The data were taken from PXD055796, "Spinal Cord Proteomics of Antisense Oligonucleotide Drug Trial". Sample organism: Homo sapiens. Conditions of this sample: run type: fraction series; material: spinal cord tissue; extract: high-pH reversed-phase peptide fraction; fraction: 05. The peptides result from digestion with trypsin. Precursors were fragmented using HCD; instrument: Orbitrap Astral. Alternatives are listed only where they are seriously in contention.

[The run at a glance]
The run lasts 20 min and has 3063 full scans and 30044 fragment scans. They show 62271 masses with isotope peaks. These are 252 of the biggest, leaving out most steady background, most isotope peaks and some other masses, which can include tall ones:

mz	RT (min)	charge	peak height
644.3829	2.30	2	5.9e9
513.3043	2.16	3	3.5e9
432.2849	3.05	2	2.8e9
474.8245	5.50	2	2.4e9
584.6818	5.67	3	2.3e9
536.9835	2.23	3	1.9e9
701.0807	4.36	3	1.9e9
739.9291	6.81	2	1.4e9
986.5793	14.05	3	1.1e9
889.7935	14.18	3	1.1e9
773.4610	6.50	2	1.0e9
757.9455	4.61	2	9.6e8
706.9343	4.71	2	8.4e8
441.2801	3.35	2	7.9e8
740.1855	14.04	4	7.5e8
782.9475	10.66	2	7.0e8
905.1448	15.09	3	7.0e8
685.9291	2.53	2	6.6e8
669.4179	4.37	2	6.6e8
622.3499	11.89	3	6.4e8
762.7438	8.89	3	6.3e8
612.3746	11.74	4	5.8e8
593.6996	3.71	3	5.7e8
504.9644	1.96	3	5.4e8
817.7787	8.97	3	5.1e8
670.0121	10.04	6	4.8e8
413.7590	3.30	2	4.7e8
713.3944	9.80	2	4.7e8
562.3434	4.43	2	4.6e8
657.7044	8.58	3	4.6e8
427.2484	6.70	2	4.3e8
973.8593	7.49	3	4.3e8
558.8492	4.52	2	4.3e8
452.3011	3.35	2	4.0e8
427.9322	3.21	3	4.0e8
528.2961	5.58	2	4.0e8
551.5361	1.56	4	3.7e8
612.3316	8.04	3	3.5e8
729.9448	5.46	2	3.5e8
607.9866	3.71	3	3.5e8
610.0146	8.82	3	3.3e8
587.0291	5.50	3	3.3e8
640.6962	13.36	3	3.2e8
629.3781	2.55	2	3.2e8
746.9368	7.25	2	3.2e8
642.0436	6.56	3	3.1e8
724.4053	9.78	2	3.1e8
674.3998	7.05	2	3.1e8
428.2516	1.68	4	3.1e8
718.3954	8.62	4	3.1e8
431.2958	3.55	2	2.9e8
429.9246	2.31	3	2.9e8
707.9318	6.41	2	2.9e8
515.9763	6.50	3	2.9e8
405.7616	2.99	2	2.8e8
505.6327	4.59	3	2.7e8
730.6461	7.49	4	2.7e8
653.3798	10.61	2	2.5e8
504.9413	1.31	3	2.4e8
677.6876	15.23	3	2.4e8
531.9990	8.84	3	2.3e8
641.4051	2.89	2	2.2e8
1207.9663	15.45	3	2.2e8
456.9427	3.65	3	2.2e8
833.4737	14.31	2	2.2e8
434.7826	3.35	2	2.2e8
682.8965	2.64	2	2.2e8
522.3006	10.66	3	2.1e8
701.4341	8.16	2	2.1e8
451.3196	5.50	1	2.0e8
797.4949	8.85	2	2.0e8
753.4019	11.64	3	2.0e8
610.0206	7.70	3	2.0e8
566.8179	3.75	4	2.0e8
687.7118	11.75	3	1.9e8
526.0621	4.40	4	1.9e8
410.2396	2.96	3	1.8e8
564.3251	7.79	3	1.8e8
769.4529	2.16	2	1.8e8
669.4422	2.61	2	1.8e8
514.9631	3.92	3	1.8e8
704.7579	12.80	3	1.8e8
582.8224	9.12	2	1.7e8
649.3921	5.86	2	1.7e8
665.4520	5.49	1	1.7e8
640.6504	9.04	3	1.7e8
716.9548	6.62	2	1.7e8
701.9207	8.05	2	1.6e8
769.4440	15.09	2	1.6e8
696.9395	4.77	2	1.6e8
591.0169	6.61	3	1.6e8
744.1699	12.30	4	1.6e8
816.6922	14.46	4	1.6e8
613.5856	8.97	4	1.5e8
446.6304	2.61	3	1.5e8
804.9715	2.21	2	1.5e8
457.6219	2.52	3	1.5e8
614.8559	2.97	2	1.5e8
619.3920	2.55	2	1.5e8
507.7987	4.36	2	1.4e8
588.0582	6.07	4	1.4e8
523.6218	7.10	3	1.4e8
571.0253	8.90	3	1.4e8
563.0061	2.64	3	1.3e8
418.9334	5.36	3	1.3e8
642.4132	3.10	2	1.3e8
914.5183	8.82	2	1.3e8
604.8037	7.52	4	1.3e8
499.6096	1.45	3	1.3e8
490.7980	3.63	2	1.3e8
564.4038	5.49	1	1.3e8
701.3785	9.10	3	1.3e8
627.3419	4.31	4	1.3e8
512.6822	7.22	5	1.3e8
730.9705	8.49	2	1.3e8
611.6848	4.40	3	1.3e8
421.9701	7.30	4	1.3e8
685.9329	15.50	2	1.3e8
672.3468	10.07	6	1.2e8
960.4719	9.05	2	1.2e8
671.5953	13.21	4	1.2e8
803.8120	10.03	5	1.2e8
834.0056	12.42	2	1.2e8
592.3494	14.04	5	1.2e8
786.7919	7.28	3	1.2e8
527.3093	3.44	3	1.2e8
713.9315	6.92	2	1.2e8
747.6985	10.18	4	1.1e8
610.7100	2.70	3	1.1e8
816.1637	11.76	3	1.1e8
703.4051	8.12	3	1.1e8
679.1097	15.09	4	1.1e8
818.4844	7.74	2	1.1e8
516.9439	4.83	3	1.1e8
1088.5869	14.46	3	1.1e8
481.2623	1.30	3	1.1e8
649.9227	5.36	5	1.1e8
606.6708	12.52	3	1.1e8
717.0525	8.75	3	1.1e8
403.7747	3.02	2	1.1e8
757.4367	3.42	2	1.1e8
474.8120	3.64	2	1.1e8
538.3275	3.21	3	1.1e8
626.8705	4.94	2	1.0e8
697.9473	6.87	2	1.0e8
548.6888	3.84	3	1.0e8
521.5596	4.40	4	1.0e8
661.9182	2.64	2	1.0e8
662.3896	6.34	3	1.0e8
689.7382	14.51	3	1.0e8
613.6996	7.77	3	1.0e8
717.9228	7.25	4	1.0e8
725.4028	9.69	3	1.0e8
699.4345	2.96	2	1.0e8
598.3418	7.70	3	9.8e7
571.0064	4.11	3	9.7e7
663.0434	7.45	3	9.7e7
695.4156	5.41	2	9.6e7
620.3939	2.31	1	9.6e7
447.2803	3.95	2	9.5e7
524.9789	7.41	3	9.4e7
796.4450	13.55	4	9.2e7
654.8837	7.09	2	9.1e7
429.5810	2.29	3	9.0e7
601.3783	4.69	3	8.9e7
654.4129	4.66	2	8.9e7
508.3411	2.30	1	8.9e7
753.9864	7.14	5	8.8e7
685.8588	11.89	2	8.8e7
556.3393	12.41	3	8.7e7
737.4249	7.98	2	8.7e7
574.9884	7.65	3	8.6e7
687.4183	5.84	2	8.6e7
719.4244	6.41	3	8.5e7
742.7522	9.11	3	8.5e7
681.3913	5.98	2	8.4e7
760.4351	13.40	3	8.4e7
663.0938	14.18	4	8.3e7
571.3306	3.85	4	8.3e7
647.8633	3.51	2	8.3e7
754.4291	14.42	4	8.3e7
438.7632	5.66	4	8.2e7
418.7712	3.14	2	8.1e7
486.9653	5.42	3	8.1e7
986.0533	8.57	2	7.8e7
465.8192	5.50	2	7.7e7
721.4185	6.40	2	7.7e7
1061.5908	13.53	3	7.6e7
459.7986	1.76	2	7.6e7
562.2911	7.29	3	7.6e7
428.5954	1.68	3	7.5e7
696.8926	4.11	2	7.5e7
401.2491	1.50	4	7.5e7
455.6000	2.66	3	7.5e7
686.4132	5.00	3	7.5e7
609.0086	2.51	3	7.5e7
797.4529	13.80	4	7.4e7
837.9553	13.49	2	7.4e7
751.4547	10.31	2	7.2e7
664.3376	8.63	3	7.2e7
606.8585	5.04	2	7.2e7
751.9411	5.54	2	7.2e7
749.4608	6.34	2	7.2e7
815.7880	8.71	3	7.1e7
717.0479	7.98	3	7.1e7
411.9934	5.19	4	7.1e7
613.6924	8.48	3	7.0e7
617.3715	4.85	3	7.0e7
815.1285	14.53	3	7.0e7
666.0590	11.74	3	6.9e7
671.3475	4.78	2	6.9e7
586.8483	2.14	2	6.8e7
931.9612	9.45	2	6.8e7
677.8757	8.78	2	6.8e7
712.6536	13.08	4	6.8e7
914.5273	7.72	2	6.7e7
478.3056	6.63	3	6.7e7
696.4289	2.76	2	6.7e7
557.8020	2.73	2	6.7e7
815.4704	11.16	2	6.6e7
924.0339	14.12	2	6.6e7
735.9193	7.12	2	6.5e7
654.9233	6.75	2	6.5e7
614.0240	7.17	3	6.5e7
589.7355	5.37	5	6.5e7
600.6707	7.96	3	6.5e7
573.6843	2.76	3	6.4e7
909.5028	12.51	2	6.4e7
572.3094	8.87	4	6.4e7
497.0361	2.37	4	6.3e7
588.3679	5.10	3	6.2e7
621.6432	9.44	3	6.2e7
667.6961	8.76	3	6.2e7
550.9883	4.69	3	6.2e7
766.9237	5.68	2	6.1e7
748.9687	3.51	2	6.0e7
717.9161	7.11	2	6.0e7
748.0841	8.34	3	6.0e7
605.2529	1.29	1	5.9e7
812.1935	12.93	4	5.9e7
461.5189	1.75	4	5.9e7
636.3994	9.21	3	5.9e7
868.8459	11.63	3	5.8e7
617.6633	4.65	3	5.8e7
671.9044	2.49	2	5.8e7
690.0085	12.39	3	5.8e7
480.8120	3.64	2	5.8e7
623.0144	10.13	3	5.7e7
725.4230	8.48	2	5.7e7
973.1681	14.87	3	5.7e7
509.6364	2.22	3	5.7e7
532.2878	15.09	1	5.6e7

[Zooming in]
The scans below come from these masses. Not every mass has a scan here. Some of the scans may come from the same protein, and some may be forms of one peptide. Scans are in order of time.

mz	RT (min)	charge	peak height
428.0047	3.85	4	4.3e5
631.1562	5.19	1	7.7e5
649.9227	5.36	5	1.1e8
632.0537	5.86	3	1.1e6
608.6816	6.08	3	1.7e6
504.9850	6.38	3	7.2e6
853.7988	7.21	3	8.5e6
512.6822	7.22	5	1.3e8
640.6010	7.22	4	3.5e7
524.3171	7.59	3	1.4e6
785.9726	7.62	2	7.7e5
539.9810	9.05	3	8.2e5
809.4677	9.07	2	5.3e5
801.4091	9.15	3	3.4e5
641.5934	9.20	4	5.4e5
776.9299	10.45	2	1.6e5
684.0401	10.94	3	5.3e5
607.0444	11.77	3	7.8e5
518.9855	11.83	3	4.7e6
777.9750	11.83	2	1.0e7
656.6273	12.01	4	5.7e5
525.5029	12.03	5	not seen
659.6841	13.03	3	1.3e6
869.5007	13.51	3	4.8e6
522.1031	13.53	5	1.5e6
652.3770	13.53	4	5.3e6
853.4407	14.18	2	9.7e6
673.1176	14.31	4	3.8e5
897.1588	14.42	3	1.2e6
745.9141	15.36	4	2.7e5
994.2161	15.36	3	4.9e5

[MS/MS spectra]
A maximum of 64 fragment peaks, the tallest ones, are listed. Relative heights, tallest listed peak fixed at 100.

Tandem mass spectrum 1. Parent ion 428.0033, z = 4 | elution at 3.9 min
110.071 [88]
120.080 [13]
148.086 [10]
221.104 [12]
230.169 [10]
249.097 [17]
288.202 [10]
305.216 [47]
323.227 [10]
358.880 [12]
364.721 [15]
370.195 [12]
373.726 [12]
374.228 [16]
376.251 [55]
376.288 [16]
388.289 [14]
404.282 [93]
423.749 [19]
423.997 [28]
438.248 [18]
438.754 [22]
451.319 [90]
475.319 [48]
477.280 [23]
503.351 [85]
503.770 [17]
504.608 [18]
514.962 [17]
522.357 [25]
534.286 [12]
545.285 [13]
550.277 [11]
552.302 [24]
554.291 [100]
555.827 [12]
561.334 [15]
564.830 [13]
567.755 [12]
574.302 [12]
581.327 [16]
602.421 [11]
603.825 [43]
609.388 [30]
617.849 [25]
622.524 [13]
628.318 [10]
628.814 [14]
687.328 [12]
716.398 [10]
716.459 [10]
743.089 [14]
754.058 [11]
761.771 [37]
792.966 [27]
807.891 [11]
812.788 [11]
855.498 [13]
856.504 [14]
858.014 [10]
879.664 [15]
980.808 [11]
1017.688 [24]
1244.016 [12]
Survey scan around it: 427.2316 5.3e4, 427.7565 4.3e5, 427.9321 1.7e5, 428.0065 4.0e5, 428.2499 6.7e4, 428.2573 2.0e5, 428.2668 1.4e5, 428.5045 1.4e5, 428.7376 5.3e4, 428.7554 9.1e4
Match: [TMTpro]-VVVTMEHSAK[TMTpro], probability 99%
From: Succinyl-CoA:3-ketoacid coenzyme A transferase 1, mitochondrial (OXCT1, P55809)
Marked peaks: 554.291 -> y7++, 404.282 -> b1+, 451.319 -> y1+, 110.071 -> imm(H), 503.351 -> b2+, 305.216 -> intact tag, 603.825 -> y8++, 609.388 -> y3+, 423.997 -> precursor-NH3++++ M+1, 522.357 -> y2+, 423.749 -> precursor-NH3++++, 438.248 -> y5++, 503.770 -> y6++, 376.288 -> a1+, 364.721 -> y4-H2O++, 545.285 -> y7-H2O++, 373.726 -> y4++, 602.421 -> b3+

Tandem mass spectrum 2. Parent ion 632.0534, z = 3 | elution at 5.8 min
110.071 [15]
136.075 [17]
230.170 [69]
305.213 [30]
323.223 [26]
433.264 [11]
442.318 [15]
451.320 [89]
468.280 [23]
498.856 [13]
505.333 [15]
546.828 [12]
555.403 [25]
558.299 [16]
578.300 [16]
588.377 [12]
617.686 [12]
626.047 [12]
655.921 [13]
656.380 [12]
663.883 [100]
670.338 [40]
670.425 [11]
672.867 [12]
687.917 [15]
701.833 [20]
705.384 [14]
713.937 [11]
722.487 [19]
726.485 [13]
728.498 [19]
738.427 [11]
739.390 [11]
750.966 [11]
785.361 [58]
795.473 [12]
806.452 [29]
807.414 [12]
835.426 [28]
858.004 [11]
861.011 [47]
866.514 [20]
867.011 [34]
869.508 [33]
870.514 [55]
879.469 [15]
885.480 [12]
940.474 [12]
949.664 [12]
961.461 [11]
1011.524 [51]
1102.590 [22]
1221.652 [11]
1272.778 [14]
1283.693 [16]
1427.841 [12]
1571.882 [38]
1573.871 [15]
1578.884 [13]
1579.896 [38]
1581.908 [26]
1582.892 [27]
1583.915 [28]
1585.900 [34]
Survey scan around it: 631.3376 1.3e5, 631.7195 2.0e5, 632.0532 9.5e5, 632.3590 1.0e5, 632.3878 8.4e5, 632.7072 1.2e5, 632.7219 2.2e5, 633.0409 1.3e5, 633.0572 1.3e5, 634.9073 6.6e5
Match: [TMTpro]-YSDDLLK[TMTpro]K[TMTpro], probability 99%
From: Queuosine 5'-phosphate N-glycosylase/hydrolase (QNG1, Q5T6V5)
Marked peaks: 451.320 -> y1+, 785.361 -> b4+, 1011.524 -> b6+, 670.338 -> b3+, 305.213 -> intact tag, 555.403 -> y4++, 468.280 -> b1+, 136.075 -> imm(Y), 442.318 -> y2++, 498.856 -> y3++, 626.047 -> precursor-H2O+++, 713.937 -> y7++, 670.425 -> y6++

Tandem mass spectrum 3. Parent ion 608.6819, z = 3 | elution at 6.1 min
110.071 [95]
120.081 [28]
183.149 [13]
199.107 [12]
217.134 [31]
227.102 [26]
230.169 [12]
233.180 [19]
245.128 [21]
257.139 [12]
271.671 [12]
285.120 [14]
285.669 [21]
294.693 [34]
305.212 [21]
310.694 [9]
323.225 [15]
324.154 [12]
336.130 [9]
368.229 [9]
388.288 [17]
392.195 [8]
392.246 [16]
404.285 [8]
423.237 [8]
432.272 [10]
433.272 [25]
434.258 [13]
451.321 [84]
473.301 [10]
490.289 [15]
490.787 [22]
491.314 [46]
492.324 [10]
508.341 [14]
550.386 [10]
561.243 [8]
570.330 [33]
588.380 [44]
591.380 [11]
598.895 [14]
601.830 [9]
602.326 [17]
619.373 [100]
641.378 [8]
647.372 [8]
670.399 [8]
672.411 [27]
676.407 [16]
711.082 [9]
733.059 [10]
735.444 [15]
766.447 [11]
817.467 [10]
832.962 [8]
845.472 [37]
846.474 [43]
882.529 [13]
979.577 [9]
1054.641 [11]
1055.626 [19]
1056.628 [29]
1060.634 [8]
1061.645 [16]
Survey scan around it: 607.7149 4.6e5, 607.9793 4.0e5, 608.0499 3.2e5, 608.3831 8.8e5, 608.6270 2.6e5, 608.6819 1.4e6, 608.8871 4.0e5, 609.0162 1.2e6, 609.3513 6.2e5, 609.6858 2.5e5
Match: [TMTpro]-SVQPEPFFHK[TMTpro], probability 99%
From: Serine/threonine-protein kinase Nek1 (NEK1, Q96PY6)
Marked peaks: 619.373 -> b3+, 110.071 -> imm(H), 451.321 -> y1+, 491.314 -> b2+, 588.380 -> y2+, 845.472 -> b5+, 294.693 -> y2++, 217.134 -> PF-CO internal, 120.081 -> imm(F), 227.102 -> PE internal, 245.128 -> PF internal, 305.212 -> intact tag, 392.246 -> b1+, 490.289 -> y5++, 735.444 -> y3+, 882.529 -> y4+, 199.107 -> PE-CO internal, 324.154 -> PEP internal, 591.380 -> a3+, 473.301 -> b2-H2O+, 979.577 -> y5+, 368.229 -> y3++, 392.195 -> PFF internal

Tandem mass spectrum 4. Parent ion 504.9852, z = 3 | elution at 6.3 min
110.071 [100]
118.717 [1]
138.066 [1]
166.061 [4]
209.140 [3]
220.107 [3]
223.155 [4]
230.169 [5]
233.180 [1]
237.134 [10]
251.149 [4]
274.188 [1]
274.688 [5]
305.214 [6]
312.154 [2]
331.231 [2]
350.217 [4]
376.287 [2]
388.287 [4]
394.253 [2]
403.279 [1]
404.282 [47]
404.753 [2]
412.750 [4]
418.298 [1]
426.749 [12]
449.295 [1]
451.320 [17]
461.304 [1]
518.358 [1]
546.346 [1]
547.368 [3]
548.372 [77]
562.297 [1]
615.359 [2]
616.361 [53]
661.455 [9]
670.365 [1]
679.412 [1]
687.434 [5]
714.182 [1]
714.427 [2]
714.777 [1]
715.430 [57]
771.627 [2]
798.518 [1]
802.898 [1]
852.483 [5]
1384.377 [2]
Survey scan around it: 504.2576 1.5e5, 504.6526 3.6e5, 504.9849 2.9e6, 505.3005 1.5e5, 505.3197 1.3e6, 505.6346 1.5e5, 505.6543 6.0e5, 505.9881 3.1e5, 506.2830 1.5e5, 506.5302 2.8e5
Match: [TMTpro]-VPDVHLPK[TMTpro], probability 99%
From: Periaxin (PRX, Q9BXM0)
Marked peaks: 110.071 -> imm(H), 548.372 -> y2+, 715.430 -> b4+, 616.361 -> b3+, 404.282 -> b1+, 451.320 -> y1+, 426.749 -> b5++, 237.134 -> VH internal, 661.455 -> y3+, 305.214 -> intact tag, 852.483 -> b5+, 274.688 -> y2++, 687.434 -> a4+, 223.155 -> HL-CO internal, 251.149 -> HL internal, 350.217 -> VHL internal, 209.140 -> VH-CO internal, 376.287 -> a1+, 312.154 -> PDV internal, 331.231 -> y3++, 449.295 -> y5++, 562.297 -> PDVHL internal, 798.518 -> y4+

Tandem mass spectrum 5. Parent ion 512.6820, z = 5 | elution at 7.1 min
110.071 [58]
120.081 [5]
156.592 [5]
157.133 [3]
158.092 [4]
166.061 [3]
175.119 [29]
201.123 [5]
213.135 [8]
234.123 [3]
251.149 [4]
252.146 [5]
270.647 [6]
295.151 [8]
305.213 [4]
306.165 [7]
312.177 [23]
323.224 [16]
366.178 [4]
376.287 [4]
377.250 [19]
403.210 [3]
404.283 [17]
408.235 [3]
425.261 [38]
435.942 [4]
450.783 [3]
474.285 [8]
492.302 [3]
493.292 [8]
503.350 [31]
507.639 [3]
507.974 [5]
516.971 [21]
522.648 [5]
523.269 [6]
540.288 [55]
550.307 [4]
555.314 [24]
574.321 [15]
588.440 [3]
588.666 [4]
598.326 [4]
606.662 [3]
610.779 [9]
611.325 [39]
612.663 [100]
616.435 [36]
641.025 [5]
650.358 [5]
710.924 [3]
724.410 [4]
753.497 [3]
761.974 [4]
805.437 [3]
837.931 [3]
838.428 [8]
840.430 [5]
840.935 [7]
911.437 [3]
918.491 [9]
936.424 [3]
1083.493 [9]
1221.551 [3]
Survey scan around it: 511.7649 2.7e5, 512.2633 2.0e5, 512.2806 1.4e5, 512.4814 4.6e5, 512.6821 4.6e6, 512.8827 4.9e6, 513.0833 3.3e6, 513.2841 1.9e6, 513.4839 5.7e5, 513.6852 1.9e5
Match: [TMTpro]-VANEAEFILSRQRAEDIHR as its M+1 isotope, probability 85%
From: Lipopolysaccharide-responsive and beige-like anchor protein (LRBA, P50851)
Marked peaks: 110.071 -> imm(H), 540.288 -> y4+, 425.261 -> y3+, 175.119 -> y1+, 312.177 -> y2+, 404.283 -> b1+, 918.491 -> b6+, 213.135 -> y3++, 295.151 -> y2-NH3+, 270.647 -> y4++, 156.592 -> y2++, 120.081 -> imm(F), 376.287 -> a1+, 305.213 -> intact tag, 366.178 -> DIH internal, 158.092 -> y1-NH3+, 408.235 -> y3-NH3+

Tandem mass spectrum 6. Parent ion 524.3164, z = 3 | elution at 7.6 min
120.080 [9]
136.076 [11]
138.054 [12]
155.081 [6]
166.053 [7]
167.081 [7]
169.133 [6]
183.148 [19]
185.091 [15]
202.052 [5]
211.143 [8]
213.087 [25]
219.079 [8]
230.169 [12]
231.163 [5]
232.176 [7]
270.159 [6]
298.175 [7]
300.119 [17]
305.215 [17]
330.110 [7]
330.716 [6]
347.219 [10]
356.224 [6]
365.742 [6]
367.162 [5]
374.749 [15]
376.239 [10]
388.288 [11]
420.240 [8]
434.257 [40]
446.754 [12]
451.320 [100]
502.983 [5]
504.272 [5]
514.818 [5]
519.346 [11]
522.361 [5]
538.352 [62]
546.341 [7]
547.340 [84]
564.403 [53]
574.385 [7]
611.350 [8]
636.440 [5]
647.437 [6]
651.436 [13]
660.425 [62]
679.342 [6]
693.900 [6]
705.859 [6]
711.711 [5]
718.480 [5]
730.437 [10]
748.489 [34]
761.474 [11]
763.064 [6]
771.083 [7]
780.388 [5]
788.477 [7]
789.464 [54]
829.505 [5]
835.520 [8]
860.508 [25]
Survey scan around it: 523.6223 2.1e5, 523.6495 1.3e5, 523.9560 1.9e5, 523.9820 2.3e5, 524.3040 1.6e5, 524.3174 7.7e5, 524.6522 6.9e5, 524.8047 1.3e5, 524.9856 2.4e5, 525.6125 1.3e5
Match: [TMTpro]-EIIEAM[Oxidation]LK[TMTpro], probability 99%
From: Lysosome membrane protein 2 (SCARB2, Q14108)
Marked peaks: 451.320 -> y1+, 547.340 -> b2+, 660.425 -> b3+, 789.464 -> b4+, 564.403 -> y2+, 434.257 -> b1+, 860.508 -> b5+, 305.215 -> intact tag, 761.474 -> a4+, 519.346 -> a2+, 219.079 -> AM[Oxidation] internal, 356.224 -> y3++, 647.437 -> y3-CH4SO+, 502.983 -> precursor-CH4SO+++, 718.480 -> y4-CH4SO+

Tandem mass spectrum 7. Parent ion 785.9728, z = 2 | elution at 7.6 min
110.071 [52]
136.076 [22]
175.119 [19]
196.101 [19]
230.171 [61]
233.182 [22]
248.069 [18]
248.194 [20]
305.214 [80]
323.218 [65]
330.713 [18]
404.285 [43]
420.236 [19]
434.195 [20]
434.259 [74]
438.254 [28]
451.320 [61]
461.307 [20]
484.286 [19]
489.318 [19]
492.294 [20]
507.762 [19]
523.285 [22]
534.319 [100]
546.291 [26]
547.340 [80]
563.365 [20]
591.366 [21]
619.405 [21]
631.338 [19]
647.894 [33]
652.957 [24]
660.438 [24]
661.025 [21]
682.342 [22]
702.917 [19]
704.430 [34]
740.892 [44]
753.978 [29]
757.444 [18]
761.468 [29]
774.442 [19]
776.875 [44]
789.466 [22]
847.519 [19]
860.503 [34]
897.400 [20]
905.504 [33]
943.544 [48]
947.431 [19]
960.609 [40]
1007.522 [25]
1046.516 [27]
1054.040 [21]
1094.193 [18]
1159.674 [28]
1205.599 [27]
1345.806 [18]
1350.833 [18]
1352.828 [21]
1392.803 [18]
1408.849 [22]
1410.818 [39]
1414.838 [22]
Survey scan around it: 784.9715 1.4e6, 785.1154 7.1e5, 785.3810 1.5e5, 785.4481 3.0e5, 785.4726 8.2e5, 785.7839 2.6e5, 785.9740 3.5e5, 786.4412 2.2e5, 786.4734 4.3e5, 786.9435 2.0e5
Same neutral mass as scan 6, in a different charge state and at about the same time. Shared peaks include scan 6's b1+, b2+, b4+, b5+ and y1+.
Match: [TMTpro]-EIIEAM[Oxidation]LK[TMTpro], probability 99%
From: Lysosome membrane protein 2 (SCARB2, Q14108)
Marked peaks: 547.340 -> b2+, 305.214 -> intact tag, 434.259 -> b1+, 451.320 -> y1+, 943.544 -> b6-CH4SO+, 860.503 -> b5+, 761.468 -> a4+, 1007.522 -> b6+, 789.466 -> b4+, 847.519 -> y5-CH4SO+

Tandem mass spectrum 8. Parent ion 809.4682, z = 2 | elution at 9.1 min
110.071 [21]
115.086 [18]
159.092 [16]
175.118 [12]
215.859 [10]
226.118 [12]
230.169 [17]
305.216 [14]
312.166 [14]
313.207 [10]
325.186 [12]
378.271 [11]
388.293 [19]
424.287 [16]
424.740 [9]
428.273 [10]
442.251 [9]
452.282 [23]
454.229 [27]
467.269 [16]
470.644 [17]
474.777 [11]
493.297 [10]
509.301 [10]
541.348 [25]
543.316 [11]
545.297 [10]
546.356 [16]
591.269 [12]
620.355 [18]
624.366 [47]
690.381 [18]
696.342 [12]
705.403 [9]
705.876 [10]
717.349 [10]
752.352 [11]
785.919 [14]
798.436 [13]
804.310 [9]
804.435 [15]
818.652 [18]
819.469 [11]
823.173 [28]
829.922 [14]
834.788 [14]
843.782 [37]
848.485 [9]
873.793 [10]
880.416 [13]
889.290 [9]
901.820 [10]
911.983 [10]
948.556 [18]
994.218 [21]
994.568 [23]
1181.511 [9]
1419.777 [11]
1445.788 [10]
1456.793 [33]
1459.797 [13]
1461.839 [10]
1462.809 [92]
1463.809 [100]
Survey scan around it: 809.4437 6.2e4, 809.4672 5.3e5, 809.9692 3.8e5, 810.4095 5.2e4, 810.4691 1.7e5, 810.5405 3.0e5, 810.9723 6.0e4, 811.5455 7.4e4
Match: [TMTpro]-FTAPQVELVGPR, probability 90%
From: Periaxin (PRX, Q9BXM0)
Marked peaks: 624.366 -> b3+, 541.348 -> y5+, 452.282 -> b1+, 994.568 -> y9+, 948.556 -> b6+, 424.287 -> a1+, 305.216 -> intact tag, 312.166 -> y3-NH3+, 175.118 -> y1+

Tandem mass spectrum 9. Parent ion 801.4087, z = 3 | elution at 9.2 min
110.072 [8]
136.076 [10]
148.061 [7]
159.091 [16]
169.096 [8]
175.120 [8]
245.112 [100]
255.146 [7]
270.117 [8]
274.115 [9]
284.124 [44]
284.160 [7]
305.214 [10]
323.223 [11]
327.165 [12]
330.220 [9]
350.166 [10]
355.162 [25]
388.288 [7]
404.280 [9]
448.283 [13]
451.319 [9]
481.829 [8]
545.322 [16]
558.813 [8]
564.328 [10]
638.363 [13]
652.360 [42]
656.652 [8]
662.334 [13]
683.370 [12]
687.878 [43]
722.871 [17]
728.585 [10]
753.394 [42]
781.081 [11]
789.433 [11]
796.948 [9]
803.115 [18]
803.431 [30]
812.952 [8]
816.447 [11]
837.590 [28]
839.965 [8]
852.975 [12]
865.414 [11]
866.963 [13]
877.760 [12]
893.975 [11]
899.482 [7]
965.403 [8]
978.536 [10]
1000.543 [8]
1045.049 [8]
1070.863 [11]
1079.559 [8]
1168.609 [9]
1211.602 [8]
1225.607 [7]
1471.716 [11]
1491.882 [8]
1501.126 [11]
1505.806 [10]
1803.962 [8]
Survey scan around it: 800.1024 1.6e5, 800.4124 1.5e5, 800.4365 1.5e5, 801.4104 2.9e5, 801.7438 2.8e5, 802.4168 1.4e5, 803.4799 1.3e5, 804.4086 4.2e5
Match: [TMTpro]-K[TMTpro]GC[Carbamidomethyl]YWAMVQAPADAPE, probability 90%
From: Antigen peptide transporter 1 (TAP1, Q03518)
Marked peaks: 245.112 -> y2+, 284.124 -> PAD internal, 687.878 -> b6++, 652.360 -> b5++, 753.394 -> b7++, 355.162 -> APAD internal, 159.091 -> imm(W), 866.963 -> b9++, 893.975 -> b10-NH3++, 305.214 -> intact tag, 136.076 -> imm(Y), 1079.559 -> b14++, 1803.962 -> b10+, 148.061 -> y1+

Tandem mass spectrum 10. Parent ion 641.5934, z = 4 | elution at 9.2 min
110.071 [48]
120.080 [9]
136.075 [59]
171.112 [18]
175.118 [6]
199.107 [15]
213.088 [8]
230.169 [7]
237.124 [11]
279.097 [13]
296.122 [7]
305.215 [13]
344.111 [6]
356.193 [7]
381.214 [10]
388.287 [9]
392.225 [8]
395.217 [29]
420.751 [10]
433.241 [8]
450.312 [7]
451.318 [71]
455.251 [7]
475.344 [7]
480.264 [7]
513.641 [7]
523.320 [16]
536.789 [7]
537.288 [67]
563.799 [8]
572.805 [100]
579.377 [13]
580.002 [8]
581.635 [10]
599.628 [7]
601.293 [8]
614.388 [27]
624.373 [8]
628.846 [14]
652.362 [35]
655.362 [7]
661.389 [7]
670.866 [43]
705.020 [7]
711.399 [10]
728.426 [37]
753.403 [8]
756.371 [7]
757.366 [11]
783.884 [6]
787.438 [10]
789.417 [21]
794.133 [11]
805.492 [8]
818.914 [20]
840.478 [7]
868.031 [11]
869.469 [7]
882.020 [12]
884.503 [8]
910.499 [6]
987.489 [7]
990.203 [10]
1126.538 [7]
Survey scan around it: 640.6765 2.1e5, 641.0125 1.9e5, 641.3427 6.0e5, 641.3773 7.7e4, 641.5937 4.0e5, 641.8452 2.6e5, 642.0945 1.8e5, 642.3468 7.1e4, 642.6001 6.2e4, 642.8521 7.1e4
Match: [TMTpro]-AFEHLGNALTYDPTNYK[TMTpro] as its M+1 isotope, probability 99%
From: BBSome complex member BBS4 (BBS4, Q96RK4)
Marked peaks: 572.805 -> b8++, 451.318 -> y1+, 537.288 -> b7++, 136.075 -> imm(Y), 110.071 -> imm(H), 670.866 -> b10-H2O++, 728.426 -> y3+, 652.362 -> b3+, 395.217 -> b4++, 614.388 -> y2+, 789.417 -> b4+, 818.914 -> b12++, 171.112 -> LG internal, 523.320 -> b2+, 199.107 -> PT internal, 279.097 -> YD internal, 305.215 -> intact tag, 711.399 -> y3-NH3+, 120.080 -> imm(F), 884.503 -> b5-H2O+, 213.088 -> DP internal, 563.799 -> b8-H2O++, 624.373 -> a3+, 455.251 -> y5-NH3++, 480.264 -> b6++, 356.193 -> LGNA internal

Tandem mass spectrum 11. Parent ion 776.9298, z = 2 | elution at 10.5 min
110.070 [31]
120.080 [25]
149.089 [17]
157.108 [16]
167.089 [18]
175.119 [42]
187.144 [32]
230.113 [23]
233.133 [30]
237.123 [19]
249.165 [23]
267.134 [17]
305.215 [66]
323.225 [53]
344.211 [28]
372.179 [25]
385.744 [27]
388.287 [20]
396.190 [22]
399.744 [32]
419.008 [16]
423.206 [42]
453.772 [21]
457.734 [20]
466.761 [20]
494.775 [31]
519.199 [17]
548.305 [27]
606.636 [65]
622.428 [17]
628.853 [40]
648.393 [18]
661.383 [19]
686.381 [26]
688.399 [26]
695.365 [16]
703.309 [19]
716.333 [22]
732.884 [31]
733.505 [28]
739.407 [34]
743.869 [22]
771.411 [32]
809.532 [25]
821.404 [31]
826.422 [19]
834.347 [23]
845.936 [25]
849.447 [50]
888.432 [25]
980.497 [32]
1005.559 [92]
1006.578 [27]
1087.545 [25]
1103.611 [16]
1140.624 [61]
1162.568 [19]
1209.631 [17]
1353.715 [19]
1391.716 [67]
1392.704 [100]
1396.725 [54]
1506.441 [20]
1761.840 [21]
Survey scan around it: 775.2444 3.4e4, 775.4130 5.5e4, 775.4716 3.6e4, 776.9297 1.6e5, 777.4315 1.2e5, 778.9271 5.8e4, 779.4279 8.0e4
Match: [TMTpro]-QDMLTLQMLR, probability 30% / [TMTpro]-QDMLTLQMIR, probability 30%
From: Phosphatidylinositol 4,5-bisphosphate 3-kinase catalytic subunit beta isoform (PIK3CB, P42338) (or a close relative), if the peptide is right
Marked peaks, taking the likeliest candidate: 1005.559 -> y8+, 305.215 -> intact tag, 175.119 -> y1+, 494.775 -> y8-NH3++, 548.305 -> b2+, 157.108 -> y1-H2O+

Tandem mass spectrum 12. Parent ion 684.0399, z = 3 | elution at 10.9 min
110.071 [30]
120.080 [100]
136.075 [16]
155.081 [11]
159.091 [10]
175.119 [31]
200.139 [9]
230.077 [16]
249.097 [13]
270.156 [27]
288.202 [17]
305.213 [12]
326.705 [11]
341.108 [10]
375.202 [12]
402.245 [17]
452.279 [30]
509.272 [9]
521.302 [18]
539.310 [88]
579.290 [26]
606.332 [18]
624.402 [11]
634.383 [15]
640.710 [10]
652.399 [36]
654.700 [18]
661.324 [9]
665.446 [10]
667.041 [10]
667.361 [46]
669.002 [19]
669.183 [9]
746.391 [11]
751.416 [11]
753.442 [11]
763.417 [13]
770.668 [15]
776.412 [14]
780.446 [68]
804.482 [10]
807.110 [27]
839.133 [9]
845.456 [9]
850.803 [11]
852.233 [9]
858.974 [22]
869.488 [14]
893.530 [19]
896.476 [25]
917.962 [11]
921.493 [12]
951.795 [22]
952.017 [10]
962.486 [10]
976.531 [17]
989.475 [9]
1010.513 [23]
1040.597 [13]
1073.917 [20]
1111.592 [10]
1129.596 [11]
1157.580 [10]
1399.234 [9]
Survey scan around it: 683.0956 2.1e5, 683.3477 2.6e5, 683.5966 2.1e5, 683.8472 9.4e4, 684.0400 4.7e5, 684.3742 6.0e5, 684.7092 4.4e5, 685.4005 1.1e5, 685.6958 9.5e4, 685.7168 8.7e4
Match: [TMTpro]-FSLEN[Deamidated]NFLLQHNIR, probability 80% / [TMTpro]-FSLENN[Deamidated]FLLQHNIR, probability 10%
From: Signal transducer and activator of transcription 1-alpha/beta (STAT1, P42224)
Marked peaks, taking the likeliest candidate: 120.080 -> imm(F), 539.310 -> b2+, 780.446 -> y6+, 667.361 -> y5+, 652.399 -> b3+, 175.119 -> y1+, 452.279 -> b1+, 110.071 -> imm(H), 270.156 -> y4++, 896.476 -> b5+, 1010.513 -> b6+, 893.530 -> y7+, 521.302 -> b2-H2O+, 288.202 -> y2+, 402.245 -> y3+, 230.077 -> N[Deamidated]N internal, 634.383 -> b3-H2O+, 1040.597 -> y8+, 375.202 -> NFL internal, 305.213 -> intact tag, 624.402 -> a3+, 1157.580 -> b7+

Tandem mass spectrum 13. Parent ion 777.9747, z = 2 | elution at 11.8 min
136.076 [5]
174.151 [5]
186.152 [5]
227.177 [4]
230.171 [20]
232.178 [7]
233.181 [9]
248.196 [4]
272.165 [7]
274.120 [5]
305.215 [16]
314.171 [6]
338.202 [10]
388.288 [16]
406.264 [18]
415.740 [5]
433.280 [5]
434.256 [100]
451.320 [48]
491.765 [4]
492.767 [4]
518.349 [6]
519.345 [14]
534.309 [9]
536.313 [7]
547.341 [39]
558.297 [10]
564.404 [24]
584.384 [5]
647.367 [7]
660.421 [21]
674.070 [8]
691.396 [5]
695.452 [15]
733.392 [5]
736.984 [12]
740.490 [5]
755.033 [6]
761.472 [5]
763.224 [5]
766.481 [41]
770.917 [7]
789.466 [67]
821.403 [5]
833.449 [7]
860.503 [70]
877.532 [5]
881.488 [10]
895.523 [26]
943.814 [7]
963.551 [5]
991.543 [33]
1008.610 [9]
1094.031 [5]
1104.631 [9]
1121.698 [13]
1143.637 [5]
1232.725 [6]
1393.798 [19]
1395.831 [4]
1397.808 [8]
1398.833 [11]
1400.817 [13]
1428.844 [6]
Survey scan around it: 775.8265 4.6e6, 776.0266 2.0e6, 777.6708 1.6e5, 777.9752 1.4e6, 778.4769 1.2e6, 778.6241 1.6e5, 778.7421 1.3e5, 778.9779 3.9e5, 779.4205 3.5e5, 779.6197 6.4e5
Against scan 6, the neutral mass is about 15.99 Da lighter. Recurring here: that scan's b1+, b2+, b3+, b4+, b5+, y1+ and y2+.
Match: [TMTpro]-EIIEAMLK[TMTpro], probability 99%
From: Lysosome membrane protein 2 (SCARB2, Q14108)
Marked peaks: 434.256 -> b1+, 860.503 -> b5+, 789.466 -> b4+, 451.320 -> y1+, 766.481 -> y4+, 547.341 -> b2+, 991.543 -> b6+, 895.523 -> y5+, 564.404 -> y2+, 660.421 -> b3+, 406.264 -> a1+, 305.215 -> intact tag, 695.452 -> y3+, 519.345 -> a2+, 1121.698 -> y7+, 1008.610 -> y6+, 1104.631 -> b7+, 314.171 -> IEA internal, 963.551 -> a6+, 761.472 -> a4+, 227.177 -> II internal

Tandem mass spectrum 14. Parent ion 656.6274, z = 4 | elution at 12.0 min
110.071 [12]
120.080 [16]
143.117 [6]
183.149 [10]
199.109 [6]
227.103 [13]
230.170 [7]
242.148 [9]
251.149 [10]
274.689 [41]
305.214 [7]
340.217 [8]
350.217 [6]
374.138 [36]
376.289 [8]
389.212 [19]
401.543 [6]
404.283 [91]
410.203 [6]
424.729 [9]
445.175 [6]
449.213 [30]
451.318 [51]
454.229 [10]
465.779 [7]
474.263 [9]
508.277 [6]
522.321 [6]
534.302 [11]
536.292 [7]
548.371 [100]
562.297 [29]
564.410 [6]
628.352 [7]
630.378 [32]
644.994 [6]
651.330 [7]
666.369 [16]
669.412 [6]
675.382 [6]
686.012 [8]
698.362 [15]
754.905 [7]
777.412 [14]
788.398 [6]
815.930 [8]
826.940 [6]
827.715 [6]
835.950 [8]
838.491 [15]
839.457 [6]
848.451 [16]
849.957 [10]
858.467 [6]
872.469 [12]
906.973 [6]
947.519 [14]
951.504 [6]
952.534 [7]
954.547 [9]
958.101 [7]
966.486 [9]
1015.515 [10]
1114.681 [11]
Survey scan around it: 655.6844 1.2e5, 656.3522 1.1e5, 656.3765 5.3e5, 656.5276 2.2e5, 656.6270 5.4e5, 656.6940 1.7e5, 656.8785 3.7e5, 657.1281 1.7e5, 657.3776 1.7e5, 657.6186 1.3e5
Match: [TMTpro]-VPEM[Oxidation]AVPDVHLPEVQLPK[TMTpro] as its M+1 isotope, probability 99%
From: Periaxin (PRX, Q9BXM0)
Marked peaks: 548.371 -> y2+, 404.283 -> b1+, 451.318 -> y1+, 274.689 -> y2++, 374.138 -> PEM[Oxidation] internal, 630.378 -> b3+, 449.213 -> PDVH internal, 562.297 -> PDVHL internal, 848.451 -> b5+, 698.362 -> b10++, 838.491 -> y12++, 777.412 -> b4+, 947.519 -> b6+, 227.103 -> PE internal, 110.071 -> imm(H), 1114.681 -> y7+, 251.149 -> HL internal, 454.229 -> PEVQ internal, 242.148 -> QL internal, 376.289 -> a1+, 754.905 -> b11++, 305.214 -> intact tag, 199.109 -> PE-CO internal, 350.217 -> VHL internal, 445.175 -> PEM[Oxidation]A internal

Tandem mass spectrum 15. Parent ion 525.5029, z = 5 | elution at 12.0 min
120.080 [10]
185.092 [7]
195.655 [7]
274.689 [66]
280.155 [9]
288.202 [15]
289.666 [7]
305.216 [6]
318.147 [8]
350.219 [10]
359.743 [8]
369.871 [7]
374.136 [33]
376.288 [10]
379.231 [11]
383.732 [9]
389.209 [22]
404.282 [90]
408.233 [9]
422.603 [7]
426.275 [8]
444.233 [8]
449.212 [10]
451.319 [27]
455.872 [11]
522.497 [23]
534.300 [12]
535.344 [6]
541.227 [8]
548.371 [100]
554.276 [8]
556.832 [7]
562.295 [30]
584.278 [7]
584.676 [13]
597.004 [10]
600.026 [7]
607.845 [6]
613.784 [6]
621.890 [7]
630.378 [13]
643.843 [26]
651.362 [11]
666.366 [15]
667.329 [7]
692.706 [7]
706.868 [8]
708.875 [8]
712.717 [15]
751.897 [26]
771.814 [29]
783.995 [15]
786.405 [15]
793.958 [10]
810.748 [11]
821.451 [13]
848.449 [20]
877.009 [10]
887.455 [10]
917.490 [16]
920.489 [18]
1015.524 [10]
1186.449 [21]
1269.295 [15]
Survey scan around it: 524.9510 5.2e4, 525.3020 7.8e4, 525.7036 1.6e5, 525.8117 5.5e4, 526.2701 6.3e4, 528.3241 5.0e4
Match: [TMTpro]-VPEM[Oxidation]AVPDVHLPEVQLPK[TMTpro] as its M+1 isotope, probability 85%
From: Periaxin (PRX, Q9BXM0)
Marked peaks: 548.371 -> y2+, 404.282 -> b1+, 274.689 -> y2++, 374.136 -> PEM[Oxidation] internal, 562.295 -> PDVHL internal, 451.319 -> y1+, 848.449 -> b5+, 917.490 -> b14++, 630.378 -> b3+, 449.212 -> PDVH internal, 376.288 -> a1+, 350.219 -> VHL internal, 318.147 -> M[Oxidation]AV internal, 305.216 -> intact tag

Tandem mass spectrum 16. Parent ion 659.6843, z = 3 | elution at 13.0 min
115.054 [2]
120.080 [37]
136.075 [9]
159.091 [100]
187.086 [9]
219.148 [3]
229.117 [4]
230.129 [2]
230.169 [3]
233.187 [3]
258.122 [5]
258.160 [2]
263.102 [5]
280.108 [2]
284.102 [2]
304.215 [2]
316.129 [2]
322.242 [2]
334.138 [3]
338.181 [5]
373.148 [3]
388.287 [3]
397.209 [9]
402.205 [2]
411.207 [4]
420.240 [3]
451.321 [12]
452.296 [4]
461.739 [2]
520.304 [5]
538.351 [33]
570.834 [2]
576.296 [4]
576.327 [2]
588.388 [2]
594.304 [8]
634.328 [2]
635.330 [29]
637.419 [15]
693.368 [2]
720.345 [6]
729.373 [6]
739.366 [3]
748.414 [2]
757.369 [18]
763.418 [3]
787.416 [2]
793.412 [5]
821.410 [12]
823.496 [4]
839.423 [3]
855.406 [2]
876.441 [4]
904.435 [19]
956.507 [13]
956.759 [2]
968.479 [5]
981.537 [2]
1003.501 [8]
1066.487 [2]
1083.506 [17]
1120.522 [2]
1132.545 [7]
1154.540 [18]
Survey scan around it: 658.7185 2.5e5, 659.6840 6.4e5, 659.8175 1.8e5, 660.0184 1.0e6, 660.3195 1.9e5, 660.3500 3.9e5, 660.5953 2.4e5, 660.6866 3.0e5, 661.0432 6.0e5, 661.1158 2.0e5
Match: [TMTpro]-SQDWFDAWVSK[TMTpro], probability 99%
From: Oxysterol-binding protein-related protein 6 (OSBPL6, Q9BZF3)
Marked peaks: 159.091 -> imm(W), 120.080 -> imm(F), 538.351 -> y2+, 635.330 -> b3+, 1154.540 -> b7+, 1083.506 -> b6+, 637.419 -> y3+, 451.321 -> y1+, 821.410 -> b4+, 729.373 -> y9++, 793.412 -> a4+, 263.102 -> FD internal, 968.479 -> b5+, 520.304 -> b2+, 258.122 -> AW internal, 823.496 -> y4+, 373.148 -> DAW internal, 334.138 -> FDA internal, 230.129 -> AW-CO internal, 1066.487 -> b6-NH3+

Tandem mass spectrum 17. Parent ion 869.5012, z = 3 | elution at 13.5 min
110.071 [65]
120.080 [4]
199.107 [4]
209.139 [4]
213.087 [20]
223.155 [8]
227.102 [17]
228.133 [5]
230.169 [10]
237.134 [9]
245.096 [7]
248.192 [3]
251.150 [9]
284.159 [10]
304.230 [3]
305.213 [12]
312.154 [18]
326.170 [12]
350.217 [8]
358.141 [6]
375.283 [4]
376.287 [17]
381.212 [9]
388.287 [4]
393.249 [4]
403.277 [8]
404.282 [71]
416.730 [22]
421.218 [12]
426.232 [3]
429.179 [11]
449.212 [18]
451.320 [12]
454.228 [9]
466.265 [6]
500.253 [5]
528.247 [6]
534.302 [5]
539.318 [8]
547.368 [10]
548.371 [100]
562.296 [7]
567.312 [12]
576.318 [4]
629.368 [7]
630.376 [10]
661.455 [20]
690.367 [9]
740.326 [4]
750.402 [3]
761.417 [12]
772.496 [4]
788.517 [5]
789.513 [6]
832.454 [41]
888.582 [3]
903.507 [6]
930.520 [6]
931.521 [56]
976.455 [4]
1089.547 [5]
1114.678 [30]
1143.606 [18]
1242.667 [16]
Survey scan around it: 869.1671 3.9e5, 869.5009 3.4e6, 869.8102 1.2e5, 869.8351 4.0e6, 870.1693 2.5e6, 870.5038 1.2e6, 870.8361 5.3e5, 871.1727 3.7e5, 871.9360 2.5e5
Match: [TMTpro]-VPEMAVPDVHLPEVQLPK[TMTpro], probability 99%
From: Periaxin (PRX, Q9BXM0)
Marked peaks: 548.371 -> y2+, 404.282 -> b1+, 110.071 -> imm(H), 931.521 -> b6+, 832.454 -> b5+, 1114.678 -> y7+, 213.087 -> PD internal, 661.455 -> y3+, 1143.606 -> b8+, 312.154 -> VPD internal, 449.212 -> PDVH internal, 376.287 -> a1+, 227.102 -> PE internal, 1242.667 -> b9+, 305.213 -> intact tag, 761.417 -> b4+, 451.320 -> y1+, 326.170 -> PEV internal, 567.312 -> PEVQL internal, 429.179 -> PEMA internal, 630.376 -> b3+, 251.150 -> HL internal, 237.134 -> VH internal, 690.367 -> b10++, 454.228 -> PEVQ internal, 223.155 -> HL-CO internal, 350.217 -> VHL internal, 562.296 -> PDVHL internal, 789.513 -> y4+, 358.141 -> PEM internal, 528.247 -> PEMAV internal, 228.133 -> VQ internal, 209.139 -> VH-CO internal, 199.107 -> PE-CO internal, 888.582 -> y5+

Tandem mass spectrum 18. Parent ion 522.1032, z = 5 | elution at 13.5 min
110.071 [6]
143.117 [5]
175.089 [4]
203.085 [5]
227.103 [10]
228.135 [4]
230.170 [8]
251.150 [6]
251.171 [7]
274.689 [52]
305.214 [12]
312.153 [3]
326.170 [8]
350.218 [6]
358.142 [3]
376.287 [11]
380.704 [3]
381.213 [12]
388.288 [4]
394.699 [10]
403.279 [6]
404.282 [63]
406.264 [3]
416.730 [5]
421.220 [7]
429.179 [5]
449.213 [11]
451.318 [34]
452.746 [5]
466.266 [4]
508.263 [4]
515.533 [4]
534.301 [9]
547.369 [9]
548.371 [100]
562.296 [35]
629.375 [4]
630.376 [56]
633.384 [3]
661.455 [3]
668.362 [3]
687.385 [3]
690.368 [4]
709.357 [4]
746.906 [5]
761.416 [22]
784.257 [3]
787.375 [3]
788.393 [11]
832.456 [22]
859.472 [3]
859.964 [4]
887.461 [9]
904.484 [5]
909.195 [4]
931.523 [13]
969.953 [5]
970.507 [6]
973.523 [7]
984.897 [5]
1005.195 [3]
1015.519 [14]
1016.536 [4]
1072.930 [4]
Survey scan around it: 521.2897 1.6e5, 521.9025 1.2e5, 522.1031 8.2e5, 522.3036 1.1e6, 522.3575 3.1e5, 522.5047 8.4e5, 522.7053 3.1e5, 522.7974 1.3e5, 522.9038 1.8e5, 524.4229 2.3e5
The same neutral mass as scan 17, at another charge and at about the same time. Recurring here: scan 17's b3+, b4+, b5+, b6+, b10++, y1+, y2+ and y3+.
Match: [TMTpro]-VPEMAVPDVHLPEVQLPK[TMTpro], probability 99%
From: Periaxin (PRX, Q9BXM0)
Marked peaks: 548.371 -> y2+, 404.282 -> b1+, 630.376 -> b3+, 274.689 -> y2++, 562.296 -> PDVHL internal, 451.318 -> y1+, 832.456 -> b5+, 761.416 -> b4+, 931.523 -> b6+, 305.214 -> intact tag, 449.213 -> PDVH internal, 376.287 -> a1+, 227.103 -> PE internal, 326.170 -> PEV internal, 973.523 -> b15++, 350.218 -> VHL internal, 251.150 -> HL internal, 110.071 -> imm(H), 429.179 -> PEMA internal, 746.906 -> b11++, 203.085 -> MA internal, 690.368 -> b10++, 175.089 -> MA-CO internal, 859.964 -> b13++, 228.135 -> VQ internal, 312.153 -> VPD internal, 661.455 -> y3+, 358.142 -> PEM internal

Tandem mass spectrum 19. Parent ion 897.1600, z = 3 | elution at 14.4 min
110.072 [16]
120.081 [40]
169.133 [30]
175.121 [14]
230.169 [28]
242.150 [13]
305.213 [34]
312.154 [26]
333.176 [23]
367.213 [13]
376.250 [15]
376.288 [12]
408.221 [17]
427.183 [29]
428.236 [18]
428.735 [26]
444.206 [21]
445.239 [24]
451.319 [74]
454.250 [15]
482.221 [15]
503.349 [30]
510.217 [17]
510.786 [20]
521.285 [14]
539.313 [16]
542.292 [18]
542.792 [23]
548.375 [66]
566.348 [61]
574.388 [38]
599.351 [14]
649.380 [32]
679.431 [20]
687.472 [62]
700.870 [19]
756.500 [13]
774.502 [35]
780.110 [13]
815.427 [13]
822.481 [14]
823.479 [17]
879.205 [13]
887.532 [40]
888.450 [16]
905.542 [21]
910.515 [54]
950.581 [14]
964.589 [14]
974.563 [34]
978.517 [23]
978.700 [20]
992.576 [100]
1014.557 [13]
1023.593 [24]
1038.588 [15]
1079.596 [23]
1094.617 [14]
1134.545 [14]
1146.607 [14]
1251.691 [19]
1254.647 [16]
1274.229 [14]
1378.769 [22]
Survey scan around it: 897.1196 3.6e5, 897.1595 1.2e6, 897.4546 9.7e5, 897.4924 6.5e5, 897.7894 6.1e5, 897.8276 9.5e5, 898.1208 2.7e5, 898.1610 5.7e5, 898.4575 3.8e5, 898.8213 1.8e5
Match: [TMTpro]-VVALSMSPVDDTFISGSLDK[TMTpro], probability 99%
From: WD repeat-containing protein 82 (WDR82, Q6UXN9)
Marked peaks: 992.576 -> b7+, 451.319 -> y1+, 687.472 -> b4+, 566.348 -> y2+, 910.515 -> y6+, 887.532 -> b6-H2O+, 120.081 -> imm(F), 574.388 -> b3+, 774.502 -> b5+, 305.213 -> intact tag, 974.563 -> b7-H2O+, 503.349 -> b2+, 427.183 -> PVDD internal, 312.154 -> PVD internal, 1023.593 -> y7+, 905.542 -> b6+, 679.431 -> y3+, 823.479 -> y5+, 756.500 -> b5-H2O+, 376.288 -> a1+

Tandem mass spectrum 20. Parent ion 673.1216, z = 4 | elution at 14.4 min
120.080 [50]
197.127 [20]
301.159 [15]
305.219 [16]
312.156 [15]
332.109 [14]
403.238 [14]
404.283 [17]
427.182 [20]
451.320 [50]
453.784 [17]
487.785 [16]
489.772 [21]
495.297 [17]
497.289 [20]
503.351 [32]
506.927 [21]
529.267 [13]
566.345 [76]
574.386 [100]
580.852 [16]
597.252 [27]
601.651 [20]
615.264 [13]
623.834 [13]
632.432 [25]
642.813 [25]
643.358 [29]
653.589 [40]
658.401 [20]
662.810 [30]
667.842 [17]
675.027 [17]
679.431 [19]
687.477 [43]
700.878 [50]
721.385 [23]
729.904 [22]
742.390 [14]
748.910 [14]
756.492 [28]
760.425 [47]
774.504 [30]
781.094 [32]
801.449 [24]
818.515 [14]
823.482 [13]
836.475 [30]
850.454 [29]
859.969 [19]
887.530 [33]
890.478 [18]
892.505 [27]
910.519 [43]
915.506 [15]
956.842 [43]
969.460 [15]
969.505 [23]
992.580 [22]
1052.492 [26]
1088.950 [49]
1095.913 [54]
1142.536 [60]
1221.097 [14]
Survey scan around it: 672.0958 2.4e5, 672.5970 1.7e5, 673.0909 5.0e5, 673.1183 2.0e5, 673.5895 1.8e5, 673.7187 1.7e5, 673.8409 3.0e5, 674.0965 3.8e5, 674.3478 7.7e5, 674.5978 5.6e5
Same neutral mass as scan 19, in a different charge state and at about the same time. The peaks in common include that scan's b4+, b5+, b7+, y1+, y2+, y3+, y5+ and y6+.
Match: [TMTpro]-VVALSMSPVDDTFISGSLDK[TMTpro], probability 99%
From: WD repeat-containing protein 82 (WDR82, Q6UXN9)
Marked peaks: 574.386 -> b3+, 566.345 -> y2+, 120.080 -> imm(F), 451.320 -> y1+, 687.477 -> b4+, 910.519 -> y6+, 887.530 -> b6-H2O+, 503.351 -> b2+, 774.504 -> b5+, 756.492 -> b5-H2O+, 892.505 -> y6-H2O+, 992.580 -> b7+, 427.182 -> PVDD internal, 679.431 -> y3+, 404.283 -> b1+, 312.156 -> PVD internal, 742.390 -> y11-H2O++, 403.238 -> y5-H2O++, 332.109 -> DDT internal, 823.482 -> y5+

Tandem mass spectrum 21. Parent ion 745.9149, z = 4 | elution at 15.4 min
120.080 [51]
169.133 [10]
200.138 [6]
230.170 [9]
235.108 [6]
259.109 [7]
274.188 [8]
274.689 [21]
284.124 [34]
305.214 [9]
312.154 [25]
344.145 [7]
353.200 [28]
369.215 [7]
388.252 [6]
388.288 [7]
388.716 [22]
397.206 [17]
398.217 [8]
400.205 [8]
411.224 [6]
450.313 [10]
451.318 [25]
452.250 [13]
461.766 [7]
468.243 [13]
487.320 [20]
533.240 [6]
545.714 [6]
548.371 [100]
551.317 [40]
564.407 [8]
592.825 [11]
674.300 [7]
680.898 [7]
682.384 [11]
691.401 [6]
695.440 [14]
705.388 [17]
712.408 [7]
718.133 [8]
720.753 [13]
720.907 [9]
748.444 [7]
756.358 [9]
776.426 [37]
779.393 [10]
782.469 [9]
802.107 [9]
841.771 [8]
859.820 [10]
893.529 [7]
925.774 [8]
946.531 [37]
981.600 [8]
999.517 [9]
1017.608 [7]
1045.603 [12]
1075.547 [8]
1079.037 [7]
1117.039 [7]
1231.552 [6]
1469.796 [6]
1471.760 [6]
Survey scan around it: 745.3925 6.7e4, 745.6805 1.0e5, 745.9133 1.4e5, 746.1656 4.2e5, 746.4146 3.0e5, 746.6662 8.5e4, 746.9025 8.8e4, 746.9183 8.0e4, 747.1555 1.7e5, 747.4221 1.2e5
Match: [TMTpro]-M[Oxidation]VPGALGVPADLAPVDVEFSFPK[TMTpro], probability 90%
From: Periaxin (PRX, Q9BXM0)
Marked peaks: 548.371 -> y2+, 120.080 -> imm(F), 551.317 -> b2+, 946.531 -> b7+, 776.426 -> b5+, 284.124 -> PAD internal, 312.154 -> PVD internal, 451.318 -> y1+, 274.689 -> y2++, 487.320 -> b2-CH4SO+, 705.388 -> b4+, 397.206 -> PADL internal, 695.440 -> y3+, 452.250 -> b1+, 468.243 -> PADLA internal, 1045.603 -> b8+, 305.214 -> intact tag, 782.469 -> y4+, 981.600 -> b8-CH4SO+, 344.145 -> DVE internal, 1017.608 -> a8+, 411.224 -> PVDV internal, 235.108 -> FS internal

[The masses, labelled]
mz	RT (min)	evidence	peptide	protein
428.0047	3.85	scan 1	[TMTpro]-VVVTMEHSAK[TMTpro]	OXCT1
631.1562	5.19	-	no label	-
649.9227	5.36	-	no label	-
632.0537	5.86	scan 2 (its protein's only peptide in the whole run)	[TMTpro]-YSDDLLK[TMTpro]K[TMTpro]	QNG1 (rests on one peptide)
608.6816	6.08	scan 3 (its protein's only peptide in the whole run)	[TMTpro]-SVQPEPFFHK[TMTpro]	NEK1 (rests on one peptide)
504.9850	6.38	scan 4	[TMTpro]-VPDVHLPK[TMTpro]	PRX
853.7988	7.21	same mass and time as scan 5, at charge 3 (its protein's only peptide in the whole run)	[TMTpro]-VANEAEFILSRQRAEDIHR as its M+1 isotope	LRBA (rests on one peptide)
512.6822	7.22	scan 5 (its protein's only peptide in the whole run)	[TMTpro]-VANEAEFILSRQRAEDIHR as its M+1 isotope	LRBA (rests on one peptide)
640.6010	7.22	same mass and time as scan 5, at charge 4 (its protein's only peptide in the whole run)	[TMTpro]-VANEAEFILSRQRAEDIHR as its M+1 isotope	LRBA (rests on one peptide)
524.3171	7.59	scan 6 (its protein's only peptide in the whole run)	[TMTpro]-EIIEAM[Oxidation]LK[TMTpro]	SCARB2 (rests on one peptide)
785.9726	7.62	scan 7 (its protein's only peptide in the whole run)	[TMTpro]-EIIEAM[Oxidation]LK[TMTpro]	SCARB2 (rests on one peptide)
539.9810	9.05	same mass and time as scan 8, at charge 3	[TMTpro]-FTAPQVELVGPR	PRX
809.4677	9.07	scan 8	[TMTpro]-FTAPQVELVGPR	PRX
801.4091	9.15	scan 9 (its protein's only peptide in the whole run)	[TMTpro]-K[TMTpro]GC[Carbamidomethyl]YWAMVQAPADAPE	TAP1 (rests on one peptide)
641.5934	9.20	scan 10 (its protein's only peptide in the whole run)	[TMTpro]-AFEHLGNALTYDPTNYK[TMTpro] as its M+1 isotope	BBS4 (rests on one peptide)
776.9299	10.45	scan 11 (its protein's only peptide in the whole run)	[TMTpro]-QDMLTLQMLR (only a guess)	PIK3CB (or a close relative), if the peptide is right (rests on one peptide)
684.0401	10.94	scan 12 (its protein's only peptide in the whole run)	[TMTpro]-FSLEN[Deamidated]NFLLQHNIR (site uncertain)	STAT1 (rests on one peptide)
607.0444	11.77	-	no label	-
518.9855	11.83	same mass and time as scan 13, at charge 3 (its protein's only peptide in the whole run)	[TMTpro]-EIIEAMLK[TMTpro]	SCARB2 (rests on one peptide)
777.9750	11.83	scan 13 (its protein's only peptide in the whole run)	[TMTpro]-EIIEAMLK[TMTpro]	SCARB2 (rests on one peptide)
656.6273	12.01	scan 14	[TMTpro]-VPEM[Oxidation]AVPDVHLPEVQLPK[TMTpro] as its M+1 isotope	PRX
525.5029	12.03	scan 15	[TMTpro]-VPEM[Oxidation]AVPDVHLPEVQLPK[TMTpro] as its M+1 isotope	PRX
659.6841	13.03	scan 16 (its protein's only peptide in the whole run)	[TMTpro]-SQDWFDAWVSK[TMTpro]	OSBPL6 (rests on one peptide)
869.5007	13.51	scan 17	[TMTpro]-VPEMAVPDVHLPEVQLPK[TMTpro]	PRX
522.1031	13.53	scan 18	[TMTpro]-VPEMAVPDVHLPEVQLPK[TMTpro]	PRX
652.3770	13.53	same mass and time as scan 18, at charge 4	[TMTpro]-VPEMAVPDVHLPEVQLPK[TMTpro]	PRX
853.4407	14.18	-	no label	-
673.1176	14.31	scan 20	[TMTpro]-VVALSMSPVDDTFISGSLDK[TMTpro]	WDR82
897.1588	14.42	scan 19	[TMTpro]-VVALSMSPVDDTFISGSLDK[TMTpro]	WDR82
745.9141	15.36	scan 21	[TMTpro]-M[Oxidation]VPGALGVPADLAPVDVEFSFPK[TMTpro]	PRX
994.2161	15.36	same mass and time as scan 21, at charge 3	[TMTpro]-M[Oxidation]VPGALGVPADLAPVDVEFSFPK[TMTpro]	PRX

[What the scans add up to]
- Scans 4, 8, 14, 15, 17, 18 and 21: 4 peptides of Periaxin (PRX, Q9BXM0). These scans cover residues 140-162, 229-240, 608-625 and 763-770 of its 1461 residues.